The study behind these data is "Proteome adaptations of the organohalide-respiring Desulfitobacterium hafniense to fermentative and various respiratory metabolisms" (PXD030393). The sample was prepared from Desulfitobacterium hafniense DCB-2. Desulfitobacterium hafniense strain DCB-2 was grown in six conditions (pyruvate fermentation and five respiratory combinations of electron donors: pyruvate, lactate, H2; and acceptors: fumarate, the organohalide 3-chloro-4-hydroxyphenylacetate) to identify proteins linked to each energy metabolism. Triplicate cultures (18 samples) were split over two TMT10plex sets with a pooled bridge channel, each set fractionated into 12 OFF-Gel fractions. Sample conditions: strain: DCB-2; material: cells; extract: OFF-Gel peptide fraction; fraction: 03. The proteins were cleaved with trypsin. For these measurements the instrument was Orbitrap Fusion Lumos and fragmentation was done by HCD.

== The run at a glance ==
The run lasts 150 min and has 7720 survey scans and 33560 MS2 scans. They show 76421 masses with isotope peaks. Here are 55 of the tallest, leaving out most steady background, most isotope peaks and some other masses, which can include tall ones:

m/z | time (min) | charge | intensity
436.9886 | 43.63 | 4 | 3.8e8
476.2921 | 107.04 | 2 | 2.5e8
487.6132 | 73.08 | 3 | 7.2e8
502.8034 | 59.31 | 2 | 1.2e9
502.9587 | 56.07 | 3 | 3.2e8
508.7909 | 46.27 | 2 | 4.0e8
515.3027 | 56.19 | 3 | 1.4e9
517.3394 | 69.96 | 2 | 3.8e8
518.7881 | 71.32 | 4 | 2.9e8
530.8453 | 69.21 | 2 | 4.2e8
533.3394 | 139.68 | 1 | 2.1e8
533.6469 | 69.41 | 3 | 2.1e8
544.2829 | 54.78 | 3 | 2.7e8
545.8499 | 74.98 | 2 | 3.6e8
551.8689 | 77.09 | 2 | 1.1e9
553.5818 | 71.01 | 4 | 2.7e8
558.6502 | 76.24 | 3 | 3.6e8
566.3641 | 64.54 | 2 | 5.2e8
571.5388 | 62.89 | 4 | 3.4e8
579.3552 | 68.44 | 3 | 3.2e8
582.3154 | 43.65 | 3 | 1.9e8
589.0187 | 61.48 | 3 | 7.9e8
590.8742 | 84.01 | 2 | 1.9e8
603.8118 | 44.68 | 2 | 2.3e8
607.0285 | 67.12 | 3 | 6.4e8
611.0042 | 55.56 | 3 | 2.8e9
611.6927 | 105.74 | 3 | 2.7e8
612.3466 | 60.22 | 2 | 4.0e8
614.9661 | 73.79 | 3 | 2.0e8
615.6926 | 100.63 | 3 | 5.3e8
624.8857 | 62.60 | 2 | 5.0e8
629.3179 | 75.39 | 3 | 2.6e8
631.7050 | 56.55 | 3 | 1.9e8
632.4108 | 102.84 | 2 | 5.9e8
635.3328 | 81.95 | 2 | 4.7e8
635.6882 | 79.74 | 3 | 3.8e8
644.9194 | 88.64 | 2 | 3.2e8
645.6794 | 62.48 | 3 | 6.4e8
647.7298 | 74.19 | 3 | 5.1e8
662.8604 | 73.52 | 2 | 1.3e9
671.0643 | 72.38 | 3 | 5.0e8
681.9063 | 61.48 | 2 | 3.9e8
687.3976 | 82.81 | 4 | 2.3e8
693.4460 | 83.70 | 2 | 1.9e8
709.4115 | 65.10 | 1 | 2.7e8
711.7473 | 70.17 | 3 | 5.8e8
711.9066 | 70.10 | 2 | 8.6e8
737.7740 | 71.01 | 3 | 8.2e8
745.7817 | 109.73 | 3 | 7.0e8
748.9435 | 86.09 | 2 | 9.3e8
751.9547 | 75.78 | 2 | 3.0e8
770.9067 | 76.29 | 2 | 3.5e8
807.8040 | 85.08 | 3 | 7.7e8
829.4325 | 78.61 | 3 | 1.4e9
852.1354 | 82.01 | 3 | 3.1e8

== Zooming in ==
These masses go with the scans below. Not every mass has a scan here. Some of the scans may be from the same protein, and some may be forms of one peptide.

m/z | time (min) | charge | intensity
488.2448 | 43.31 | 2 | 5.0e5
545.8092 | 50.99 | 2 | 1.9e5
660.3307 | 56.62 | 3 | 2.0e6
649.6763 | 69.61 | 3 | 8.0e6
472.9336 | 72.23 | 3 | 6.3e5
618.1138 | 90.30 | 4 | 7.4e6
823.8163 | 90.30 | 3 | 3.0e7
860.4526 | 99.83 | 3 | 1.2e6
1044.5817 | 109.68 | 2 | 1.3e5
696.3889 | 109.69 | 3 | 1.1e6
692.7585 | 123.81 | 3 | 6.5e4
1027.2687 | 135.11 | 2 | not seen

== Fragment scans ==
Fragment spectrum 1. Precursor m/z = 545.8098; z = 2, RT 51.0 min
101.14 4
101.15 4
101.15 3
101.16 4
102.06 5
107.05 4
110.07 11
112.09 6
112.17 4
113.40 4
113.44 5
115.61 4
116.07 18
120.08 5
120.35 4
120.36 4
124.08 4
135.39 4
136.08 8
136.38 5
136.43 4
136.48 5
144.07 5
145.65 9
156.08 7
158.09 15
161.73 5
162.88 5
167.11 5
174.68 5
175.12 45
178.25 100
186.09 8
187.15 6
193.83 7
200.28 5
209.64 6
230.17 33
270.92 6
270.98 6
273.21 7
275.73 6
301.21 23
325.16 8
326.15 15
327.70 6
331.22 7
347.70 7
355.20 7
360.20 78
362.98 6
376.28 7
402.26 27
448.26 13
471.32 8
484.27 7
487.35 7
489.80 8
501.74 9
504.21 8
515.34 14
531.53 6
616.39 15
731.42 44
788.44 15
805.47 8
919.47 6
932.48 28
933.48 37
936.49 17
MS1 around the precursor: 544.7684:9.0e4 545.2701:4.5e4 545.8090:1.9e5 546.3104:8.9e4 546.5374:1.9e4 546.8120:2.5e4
Assigned peaks: 112.09 immonium R-NH3, 158.09 y(1)-NH3, 175.12 y(1), 230.17 cleaved tag, 273.21 a(1), 301.21 b(1), 360.20 y(3), 402.26 b(2), 487.35 a(3), 515.34 b(3), 616.39 b(4), 731.42 b(5), 788.44 b(6)
Top hit: (tmt)-ATLTDGQR
Match probability: 0.98
From: Peptidase M56 BlaR1 (Dhaf_3222, B8G1I8)

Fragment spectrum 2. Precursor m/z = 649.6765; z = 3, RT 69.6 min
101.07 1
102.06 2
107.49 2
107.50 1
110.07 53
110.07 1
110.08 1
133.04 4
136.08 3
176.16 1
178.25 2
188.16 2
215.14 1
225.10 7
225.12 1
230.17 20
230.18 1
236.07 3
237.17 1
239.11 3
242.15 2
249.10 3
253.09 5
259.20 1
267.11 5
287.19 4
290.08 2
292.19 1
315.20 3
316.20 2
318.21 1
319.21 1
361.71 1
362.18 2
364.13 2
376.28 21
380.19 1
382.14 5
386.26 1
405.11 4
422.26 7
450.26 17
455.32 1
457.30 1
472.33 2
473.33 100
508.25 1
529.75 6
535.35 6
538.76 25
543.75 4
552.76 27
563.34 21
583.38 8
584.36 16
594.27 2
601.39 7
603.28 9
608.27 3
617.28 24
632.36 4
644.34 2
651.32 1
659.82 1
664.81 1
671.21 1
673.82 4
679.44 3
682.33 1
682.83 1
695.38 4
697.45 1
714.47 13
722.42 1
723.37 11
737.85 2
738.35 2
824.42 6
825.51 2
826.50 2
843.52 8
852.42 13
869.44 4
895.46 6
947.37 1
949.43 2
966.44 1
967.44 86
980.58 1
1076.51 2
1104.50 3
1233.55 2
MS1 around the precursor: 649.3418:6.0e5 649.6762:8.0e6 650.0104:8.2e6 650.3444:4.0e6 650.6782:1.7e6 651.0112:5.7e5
Assigned peaks: 101.07 immonium Q, 102.06 immonium E, 110.07 immonium H, 133.04 immonium C(cam), 136.08 immonium Y, 225.10 int DH-CO, 230.17 cleaved tag, 237.17 y(2)^2, 239.11 int HE-CO, 242.15 int LQ, 249.10 int HE-H2O, 253.09 int DH, 259.20 a(1), 267.11 int HE, 287.19 b(1), 290.08 int C(cam)E, 362.18 int HEL-H2O, 364.13 int EDH-H2O, 376.28 y(1), 380.19 int HEL, 382.14 int EDH, 405.11 int C(cam)ED, 422.26 y(5)^2, 450.26 b(2), 455.32 y(2)-H2O, 473.33 y(2), 508.25 int HELQ, 535.35 a(3), 543.75 b(7)-H2O^2, 552.76 b(7)^2, 563.34 b(3), 583.38 y(3)-H2O, 584.36 y(3)-NH3, 601.39 y(3), 608.27 b(8)-H2O^2, 617.28 b(8)^2, 664.81 b(9)-H2O^2, 673.82 b(9)^2, 695.38 a(4), 697.45 y(4)-NH3, 714.47 y(4), 723.37 b(4), 737.85 b(10)^2, 738.35 b(10)^2 13C, 824.42 a(5), 825.51 y(5)-H2O, 826.50 y(5)-NH3, 843.52 y(5), 852.42 b(5), 949.43 b(6)-H2O, 967.44 b(6), 980.58 y(6), 1076.51 a(7), 1104.50 b(7), 1233.55 b(8)
Top hit: (tmt)-GYIC(cam)EDHELQPK(tmt)
Match probability: 0.99
From: Ribosomal protein L11 methyltransferase (prmA, B8FUN2)

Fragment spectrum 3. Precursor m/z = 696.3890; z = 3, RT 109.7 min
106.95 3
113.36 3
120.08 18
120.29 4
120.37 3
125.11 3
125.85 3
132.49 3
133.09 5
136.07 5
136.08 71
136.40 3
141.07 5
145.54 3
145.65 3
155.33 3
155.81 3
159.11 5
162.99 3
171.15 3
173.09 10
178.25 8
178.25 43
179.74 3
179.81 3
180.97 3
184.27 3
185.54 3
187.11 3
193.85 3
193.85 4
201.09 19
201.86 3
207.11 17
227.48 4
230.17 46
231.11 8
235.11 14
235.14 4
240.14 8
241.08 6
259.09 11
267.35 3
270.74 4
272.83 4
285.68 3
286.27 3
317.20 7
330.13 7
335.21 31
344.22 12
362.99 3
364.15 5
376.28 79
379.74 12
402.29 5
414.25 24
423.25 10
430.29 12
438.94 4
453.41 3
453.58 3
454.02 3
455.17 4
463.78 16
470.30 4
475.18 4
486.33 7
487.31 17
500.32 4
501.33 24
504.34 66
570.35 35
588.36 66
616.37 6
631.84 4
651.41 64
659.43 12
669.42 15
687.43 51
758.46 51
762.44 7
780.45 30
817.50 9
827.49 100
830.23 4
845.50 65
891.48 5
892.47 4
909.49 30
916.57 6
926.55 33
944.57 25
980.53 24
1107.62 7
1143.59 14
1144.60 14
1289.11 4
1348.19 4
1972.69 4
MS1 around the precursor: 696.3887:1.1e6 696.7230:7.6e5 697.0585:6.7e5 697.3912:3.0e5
Assigned peaks: 120.08 immonium F, 136.08 immonium Y, 159.11 int SV-CO, 173.09 int AE-CO, 187.11 int SV, 201.09 int AE, 207.11 int YA-CO, 230.17 cleaved tag, 235.11 int YA, 241.08 int EE-H2O, 259.09 int EE, 317.20 b(1), 330.13 int AEE, 364.15 int YAE, 376.28 y(1), 402.29 a(2), 430.29 b(2), 486.33 y(2)-H2O, 487.31 y(2)-NH3, 501.33 b(3), 504.34 y(2), 570.35 b(4)-H2O, 588.36 b(4), 651.41 y(3), 659.43 a(5), 669.42 b(5)-H2O, 687.43 b(5), 758.46 b(6), 762.44 y(4)-H2O, 780.45 y(4), 817.50 a(7), 827.49 b(7)-H2O, 845.50 b(7), 891.48 y(5)-H2O, 892.47 y(5)-NH3, 909.49 y(5), 916.57 a(8), 926.55 b(8)-H2O, 944.57 b(8), 980.53 y(6), 1107.62 b(9), 1143.59 y(7), 1144.60 y(7) 13C
Top hit: (tmt)-SLASVASVYAEEFQK(tmt)
Match probability: 0.99
From: ATP-dependent helicase/nuclease subunit A (addA, B8FXD7)

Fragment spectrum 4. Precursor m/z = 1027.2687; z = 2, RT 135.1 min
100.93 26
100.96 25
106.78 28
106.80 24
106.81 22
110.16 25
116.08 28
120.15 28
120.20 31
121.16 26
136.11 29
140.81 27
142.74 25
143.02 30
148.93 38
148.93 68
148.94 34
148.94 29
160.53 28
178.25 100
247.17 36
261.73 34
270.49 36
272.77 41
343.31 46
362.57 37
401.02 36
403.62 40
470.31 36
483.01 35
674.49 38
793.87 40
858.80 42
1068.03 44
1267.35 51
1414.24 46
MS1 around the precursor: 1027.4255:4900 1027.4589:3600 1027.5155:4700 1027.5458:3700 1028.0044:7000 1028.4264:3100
Assigned peaks: -
Top hit: unassigned

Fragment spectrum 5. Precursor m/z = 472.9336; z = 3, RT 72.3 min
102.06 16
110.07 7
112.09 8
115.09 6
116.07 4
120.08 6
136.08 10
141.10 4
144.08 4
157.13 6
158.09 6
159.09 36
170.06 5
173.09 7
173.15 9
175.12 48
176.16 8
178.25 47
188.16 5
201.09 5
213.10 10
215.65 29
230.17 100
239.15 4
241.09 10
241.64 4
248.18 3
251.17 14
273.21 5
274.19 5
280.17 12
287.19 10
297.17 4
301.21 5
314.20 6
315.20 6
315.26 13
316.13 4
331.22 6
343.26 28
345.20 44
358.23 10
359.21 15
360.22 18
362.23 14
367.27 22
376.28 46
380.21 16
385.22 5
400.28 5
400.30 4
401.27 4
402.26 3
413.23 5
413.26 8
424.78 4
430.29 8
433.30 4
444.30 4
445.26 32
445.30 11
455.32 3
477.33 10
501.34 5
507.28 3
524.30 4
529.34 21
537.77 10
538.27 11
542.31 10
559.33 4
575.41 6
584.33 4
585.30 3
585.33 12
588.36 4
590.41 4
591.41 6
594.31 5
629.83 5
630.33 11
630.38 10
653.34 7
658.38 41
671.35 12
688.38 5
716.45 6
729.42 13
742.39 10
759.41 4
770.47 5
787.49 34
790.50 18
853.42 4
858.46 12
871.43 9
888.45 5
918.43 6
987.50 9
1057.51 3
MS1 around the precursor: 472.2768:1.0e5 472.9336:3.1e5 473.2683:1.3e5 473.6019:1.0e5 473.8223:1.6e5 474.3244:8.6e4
Assigned peaks: 102.06 immonium E, 112.09 immonium R-NH3, 158.09 y(1)-NH3, 159.09 immonium W, 175.12 y(1), 215.65 y(3)^2, 230.17 cleaved tag, 280.17 y(4)^2, 314.20 y(2)-NH3, 315.26 a(1), 331.22 y(2), 343.26 b(1), 380.21 y(6)^2, 385.22 int EVR, 413.26 y(3)-NH3, 430.29 y(3), 501.34 a(2), 529.34 b(2), 537.77 y(8)^2, 538.27 y(8)^2 13C, 542.31 y(4)-NH3, 559.33 y(4), 630.38 a(3), 658.38 b(3), 671.35 y(5)-NH3, 688.38 y(5), 729.42 b(4), 742.39 y(6)-NH3, 759.41 y(6), 858.46 b(5), 871.43 y(7)-NH3, 888.45 y(7), 987.50 b(6), 1057.51 y(8)-NH3
Top hit: (tmt)-LWEAEEVRR
Match probability: 0.99
From: ATP-dependent helicase/nuclease subunit A (addA, B8FXD7)

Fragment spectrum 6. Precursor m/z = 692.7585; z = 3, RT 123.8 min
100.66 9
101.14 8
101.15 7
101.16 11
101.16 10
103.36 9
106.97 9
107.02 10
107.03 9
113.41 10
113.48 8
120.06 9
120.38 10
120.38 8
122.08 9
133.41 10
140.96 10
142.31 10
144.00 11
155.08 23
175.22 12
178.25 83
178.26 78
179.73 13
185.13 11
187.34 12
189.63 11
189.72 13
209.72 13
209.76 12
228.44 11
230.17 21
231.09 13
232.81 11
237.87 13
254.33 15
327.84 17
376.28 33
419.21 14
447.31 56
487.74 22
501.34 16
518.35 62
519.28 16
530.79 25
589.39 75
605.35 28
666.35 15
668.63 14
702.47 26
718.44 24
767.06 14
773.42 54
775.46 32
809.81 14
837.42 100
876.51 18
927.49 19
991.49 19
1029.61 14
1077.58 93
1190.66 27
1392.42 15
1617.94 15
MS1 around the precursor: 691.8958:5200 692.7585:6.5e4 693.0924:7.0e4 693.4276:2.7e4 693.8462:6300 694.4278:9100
Assigned peaks: 230.17 cleaved tag, 376.28 y(1), 447.31 y(2), 518.35 y(3), 589.39 y(4), 605.35 b(3), 702.47 y(5), 718.44 b(4), 775.46 b(5), 876.51 b(6), 1077.58 b(9), 1190.66 b(10)
Top hit: (tmt)-IFDLGTGSGILAIAAAK(tmt)
Match probability: 0.99
From: Ribosomal protein L11 methyltransferase (prmA, B8FUN2)

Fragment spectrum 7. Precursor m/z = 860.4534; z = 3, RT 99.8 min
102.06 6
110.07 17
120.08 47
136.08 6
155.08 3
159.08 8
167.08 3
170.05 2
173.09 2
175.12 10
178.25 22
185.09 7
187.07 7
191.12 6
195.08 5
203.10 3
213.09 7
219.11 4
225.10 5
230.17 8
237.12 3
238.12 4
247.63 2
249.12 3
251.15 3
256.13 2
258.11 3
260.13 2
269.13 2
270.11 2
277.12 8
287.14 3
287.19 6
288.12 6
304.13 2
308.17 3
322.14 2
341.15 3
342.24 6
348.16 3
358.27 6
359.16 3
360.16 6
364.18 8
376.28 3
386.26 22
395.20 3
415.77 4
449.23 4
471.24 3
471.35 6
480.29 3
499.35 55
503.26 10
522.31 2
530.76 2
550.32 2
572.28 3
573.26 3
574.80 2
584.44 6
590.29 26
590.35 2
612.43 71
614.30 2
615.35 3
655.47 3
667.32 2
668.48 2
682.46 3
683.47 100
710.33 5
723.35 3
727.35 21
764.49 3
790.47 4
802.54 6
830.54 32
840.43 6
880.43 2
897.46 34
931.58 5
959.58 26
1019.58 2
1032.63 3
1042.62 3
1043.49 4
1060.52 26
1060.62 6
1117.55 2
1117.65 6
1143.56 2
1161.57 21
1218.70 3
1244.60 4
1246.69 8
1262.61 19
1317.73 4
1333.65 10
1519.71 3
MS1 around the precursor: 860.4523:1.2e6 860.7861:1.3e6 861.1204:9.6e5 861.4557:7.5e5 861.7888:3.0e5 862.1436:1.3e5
Assigned peaks: 102.06 immonium E, 110.07 immonium H, 120.08 immonium F, 136.08 immonium Y, 155.08 int AT-H2O, 159.08 int TG, 173.09 int AT, 175.12 y(1), 185.09 int TT-H2O, 187.07 int GE, 191.12 int AF-CO, 203.10 int TT, 219.11 int AF, 225.10 int HS, 230.17 cleaved tag, 249.12 int FE-CO, 251.15 int LH, 258.11 int QE, 270.11 int ETG-H2O, 277.12 int FE, 287.14 y(2)-NH3, 287.19 b(1), 288.12 int ETG, 304.13 int TYG-H2O, 308.17 int GLH, 322.14 int TYG, 348.16 int AFE, 358.27 a(2), 359.16 int TGEA, 364.18 y(6)^2, 386.26 b(2), 395.20 int GLHS, 449.23 y(8)^2, 471.24 int YGLH, 471.35 a(3), 499.35 b(3), 503.26 y(4), 530.76 y(9)^2, 572.28 y(5)-H2O, 573.26 y(5)-NH3, 584.44 a(4), 590.29 y(5), 612.43 b(4), 655.47 a(5), 683.47 b(5), 710.33 y(6)-NH3, 727.35 y(6), 802.54 a(6), 830.54 b(6), 840.43 y(7), 880.43 y(8)-NH3, 897.46 y(8), 931.58 a(7), 959.58 b(7), 1032.63 a(8), 1042.62 b(8)-H2O, 1043.49 y(9)-NH3, 1060.52 y(9), 1060.62 b(8), 1117.65 b(9), 1143.56 y(10)-H2O, 1161.57 y(10), 1218.70 a(10), 1244.60 y(11)-H2O, 1246.69 b(10), 1262.61 y(11), 1317.73 b(11), 1333.65 y(12), 1519.71 y(14)
Top hit: (tmt)-GVLIAFETGEATTYGLHSAQER
Match probability: 0.99
From: Large ribosomal subunit assembly factor BipA (bipA, B8FWE0)

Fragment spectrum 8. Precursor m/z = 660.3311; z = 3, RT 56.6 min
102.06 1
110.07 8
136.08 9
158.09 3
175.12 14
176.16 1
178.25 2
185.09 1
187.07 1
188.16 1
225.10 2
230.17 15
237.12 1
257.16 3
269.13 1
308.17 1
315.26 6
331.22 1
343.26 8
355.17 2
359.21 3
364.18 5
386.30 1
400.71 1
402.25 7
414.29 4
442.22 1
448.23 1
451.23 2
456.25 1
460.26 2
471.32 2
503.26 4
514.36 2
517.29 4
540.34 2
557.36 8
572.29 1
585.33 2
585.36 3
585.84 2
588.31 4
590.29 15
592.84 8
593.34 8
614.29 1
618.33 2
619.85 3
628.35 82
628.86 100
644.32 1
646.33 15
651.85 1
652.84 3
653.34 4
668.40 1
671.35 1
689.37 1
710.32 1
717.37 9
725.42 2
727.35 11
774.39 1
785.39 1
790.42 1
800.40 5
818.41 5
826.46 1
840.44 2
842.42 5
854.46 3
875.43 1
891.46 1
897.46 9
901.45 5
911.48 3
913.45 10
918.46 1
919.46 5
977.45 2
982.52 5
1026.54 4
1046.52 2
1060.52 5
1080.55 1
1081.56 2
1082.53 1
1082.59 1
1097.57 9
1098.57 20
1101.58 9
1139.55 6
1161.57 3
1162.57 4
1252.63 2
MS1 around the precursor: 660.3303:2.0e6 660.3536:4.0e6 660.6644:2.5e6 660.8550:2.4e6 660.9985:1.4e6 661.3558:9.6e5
Relative to scan 7, this peptide measures about 600.37 Da lighter. Shared peaks include that scan's y(4), y(5), y(6), y(6)^2, y(7), y(8), y(9) and y(10). Moved by the same mass: scan 7's b(7) to 359.21 (b(1) here), b(8) to 460.26 (b(2) here), b(9) to 517.29 (b(3) here), b(10) to 646.33 (b(4) here), b(11) to 717.37 (b(5) here).
Assigned peaks: 102.06 immonium E, 110.07 immonium H, 136.08 immonium Y, 158.09 y(1)-NH3, 175.12 y(1), 230.17 cleaved tag, 308.17 int GLH, 331.22 a(1), 355.17 y(6)-H2O^2, 359.21 b(1), 364.18 y(6)^2, 460.26 b(2), 503.26 y(4), 517.29 b(3), 572.29 y(5)-H2O, 590.29 y(5), 618.33 a(4), 646.33 b(4), 689.37 a(5), 710.32 y(6)-NH3, 717.37 b(5), 727.35 y(6), 774.39 b(13)^2, 790.42 a(6), 800.40 b(6)-H2O, 818.41 b(6), 840.44 y(7), 891.46 a(7), 897.46 y(8), 901.45 b(7)-H2O, 919.46 b(7), 1060.52 y(9), 1082.53 b(8), 1139.55 b(9), 1161.57 y(10), 1162.57 y(10) 13C, 1252.63 b(10)
Top hit: (tmt)-ETGEATTYGLHSAQER
Match probability: 0.99
From: Large ribosomal subunit assembly factor BipA (bipA, B8FWE0)

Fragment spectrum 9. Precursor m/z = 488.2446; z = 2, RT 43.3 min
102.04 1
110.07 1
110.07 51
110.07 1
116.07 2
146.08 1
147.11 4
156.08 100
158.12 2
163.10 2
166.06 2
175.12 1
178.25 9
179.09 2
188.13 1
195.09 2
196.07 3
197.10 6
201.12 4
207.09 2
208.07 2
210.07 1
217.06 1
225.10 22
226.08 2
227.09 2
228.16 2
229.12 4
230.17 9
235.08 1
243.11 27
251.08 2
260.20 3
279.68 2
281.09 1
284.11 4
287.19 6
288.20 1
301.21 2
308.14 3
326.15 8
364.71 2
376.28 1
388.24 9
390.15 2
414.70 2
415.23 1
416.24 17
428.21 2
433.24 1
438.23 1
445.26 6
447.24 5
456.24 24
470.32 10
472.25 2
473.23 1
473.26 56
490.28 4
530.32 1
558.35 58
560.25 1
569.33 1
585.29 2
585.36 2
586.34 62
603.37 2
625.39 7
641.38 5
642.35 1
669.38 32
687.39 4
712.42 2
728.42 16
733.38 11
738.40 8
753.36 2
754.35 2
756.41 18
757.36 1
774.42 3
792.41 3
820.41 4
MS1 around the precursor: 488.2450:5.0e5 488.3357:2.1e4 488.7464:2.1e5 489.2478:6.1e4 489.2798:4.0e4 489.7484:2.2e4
Assigned peaks: 110.07 immonium H, 156.08 y(1), 217.06 int M(ox)S-H2O, 225.10 y(2)-H2O, 230.17 cleaved tag, 235.08 int M(ox)S, 243.11 y(2), 287.19 b(1), 326.15 y(3)-CH4SO, 388.24 a(2), 390.15 y(3), 416.24 b(2), 445.26 a(3), 456.24 prec-CH4SO^2, 473.26 b(3), 558.35 a(4), 560.25 y(5), 586.34 b(4), 669.38 b(5)-CH4SO, 733.38 b(5), 756.41 b(6)-CH4SO, 792.41 a(6), 820.41 b(6)
Top hit: (tmt)-GEGIM(ox)SH
Match probability: 0.98
From: Large ribosomal subunit assembly factor BipA (bipA, B8FWE0)

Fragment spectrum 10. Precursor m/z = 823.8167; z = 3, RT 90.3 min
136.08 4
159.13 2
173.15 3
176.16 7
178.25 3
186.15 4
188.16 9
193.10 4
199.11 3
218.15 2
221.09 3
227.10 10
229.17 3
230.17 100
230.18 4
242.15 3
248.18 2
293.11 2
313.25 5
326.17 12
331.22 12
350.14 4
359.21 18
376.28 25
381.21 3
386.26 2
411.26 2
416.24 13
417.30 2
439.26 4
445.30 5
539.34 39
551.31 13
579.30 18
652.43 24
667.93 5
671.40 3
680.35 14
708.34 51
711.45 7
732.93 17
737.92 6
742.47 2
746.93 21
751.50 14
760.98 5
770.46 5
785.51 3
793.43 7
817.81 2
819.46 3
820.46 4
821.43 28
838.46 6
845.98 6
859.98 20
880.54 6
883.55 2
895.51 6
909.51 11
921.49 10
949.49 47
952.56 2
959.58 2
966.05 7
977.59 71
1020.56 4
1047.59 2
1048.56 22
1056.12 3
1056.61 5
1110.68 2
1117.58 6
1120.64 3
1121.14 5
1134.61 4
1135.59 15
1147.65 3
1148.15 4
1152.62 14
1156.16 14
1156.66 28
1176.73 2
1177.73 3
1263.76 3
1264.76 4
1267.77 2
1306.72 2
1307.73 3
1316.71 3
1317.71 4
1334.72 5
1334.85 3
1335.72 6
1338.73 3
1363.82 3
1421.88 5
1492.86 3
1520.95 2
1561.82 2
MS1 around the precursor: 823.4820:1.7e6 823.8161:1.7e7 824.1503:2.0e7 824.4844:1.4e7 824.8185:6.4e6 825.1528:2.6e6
Assigned peaks: 136.08 immonium Y, 193.10 int GY-CO, 199.11 int PE-CO, 221.09 int GY, 227.10 int PE, 230.17 cleaved tag, 242.15 int LQ, 293.11 int YE, 326.17 int PEV, 331.22 a(1), 350.14 int GYE, 359.21 b(1), 376.28 y(1), 416.24 b(2), 417.30 int SK(tmt)-CO, 439.26 int PEVI, 445.30 int SK(tmt), 539.34 y(2), 551.31 a(3), 579.30 b(3), 652.43 y(3), 667.93 y(7)^2, 671.40 int SK(tmt)PE, 680.35 a(4), 708.34 b(4), 711.45 y(8)^2, 737.92 b(9)-H2O^2, 746.93 b(9)^2, 751.50 y(4), 760.98 y(9)^2, 793.43 a(5), 817.81 prec-H2O^3, 821.43 b(5), 859.98 b(11)^2, 880.54 y(5), 909.51 b(12)^2, 921.49 a(6), 949.49 b(6), 959.58 y(6)-H2O, 966.05 b(13)^2, 977.59 y(6), 1020.56 a(7), 1047.59 b(14)^2, 1048.56 b(7), 1056.12 y(14)^2, 1056.61 y(14)^2 13C, 1117.58 b(8)-H2O, 1135.59 b(8), 1334.85 y(7), 1421.88 y(8), 1492.86 b(9), 1520.95 y(9)
Top hit: (tmt)-EGYELQVSK(tmt)PEVIYK(tmt)
Match probability: 0.99
From: Large ribosomal subunit assembly factor BipA (bipA, B8FWE0)

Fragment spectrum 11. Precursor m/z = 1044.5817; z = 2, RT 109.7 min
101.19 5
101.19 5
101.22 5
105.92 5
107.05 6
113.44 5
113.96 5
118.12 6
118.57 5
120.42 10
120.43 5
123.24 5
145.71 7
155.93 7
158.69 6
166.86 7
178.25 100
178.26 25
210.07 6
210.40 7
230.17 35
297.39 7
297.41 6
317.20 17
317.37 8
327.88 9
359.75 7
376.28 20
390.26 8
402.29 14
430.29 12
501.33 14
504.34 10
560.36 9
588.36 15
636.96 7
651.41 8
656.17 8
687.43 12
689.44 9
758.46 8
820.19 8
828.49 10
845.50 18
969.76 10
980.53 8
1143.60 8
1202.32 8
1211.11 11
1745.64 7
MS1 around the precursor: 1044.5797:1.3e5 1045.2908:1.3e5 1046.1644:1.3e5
Assigned peaks: 230.17 cleaved tag, 317.20 b(1), 376.28 y(1), 402.29 a(2), 430.29 b(2), 501.33 b(3), 504.34 y(2), 560.36 a(4), 588.36 b(4), 651.41 y(3), 687.43 b(5), 758.46 b(6), 845.50 b(7), 980.53 y(6), 1143.60 y(7)
Top hit: (tmt)-SLASVASVYAEEFQK(tmt) with an M+1 precursor
Match probability: 0.99
From: ATP-dependent helicase/nuclease subunit A (addA, B8FXD7)

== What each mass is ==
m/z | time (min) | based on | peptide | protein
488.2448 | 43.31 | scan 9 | (tmt)-GEGIM(ox)SH | bipA
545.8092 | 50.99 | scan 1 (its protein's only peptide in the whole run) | (tmt)-ATLTDGQR | Peptidase M56 BlaR1 (B8G1I8) (rests on one peptide)
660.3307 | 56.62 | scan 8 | (tmt)-ETGEATTYGLHSAQER | bipA
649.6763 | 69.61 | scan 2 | (tmt)-GYIC(cam)EDHELQPK(tmt) | prmA
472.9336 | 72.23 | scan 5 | (tmt)-LWEAEEVRR | addA
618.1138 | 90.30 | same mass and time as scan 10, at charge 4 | (tmt)-EGYELQVSK(tmt)PEVIYK(tmt) | bipA
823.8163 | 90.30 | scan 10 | (tmt)-EGYELQVSK(tmt)PEVIYK(tmt) | bipA
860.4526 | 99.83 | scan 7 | (tmt)-GVLIAFETGEATTYGLHSAQER | bipA
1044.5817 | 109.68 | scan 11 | (tmt)-SLASVASVYAEEFQK(tmt) with an M+1 precursor | addA
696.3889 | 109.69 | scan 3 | (tmt)-SLASVASVYAEEFQK(tmt) | addA
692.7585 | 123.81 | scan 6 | (tmt)-IFDLGTGSGILAIAAAK(tmt) | prmA
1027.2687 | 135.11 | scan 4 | no label | -

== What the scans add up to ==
- Scans 2 and 6: 2 peptides of Ribosomal protein L11 methyltransferase (prmA, B8FUN2). These scans cover residues 65-76 and 176-192 of its 312 residues.
- Scans 3, 5 and 11: 2 peptides of ATP-dependent helicase/nuclease subunit A (addA, B8FXD7). These scans cover residues 641-655 and 1275-1283 of its 1392 residues.
- Scans 7, 8, 9 and 10: 4 peptides of Large ribosomal subunit assembly factor BipA (bipA, B8FWE0). These scans cover residues 377-391, 462-468 and 486-507 of its 610 residues.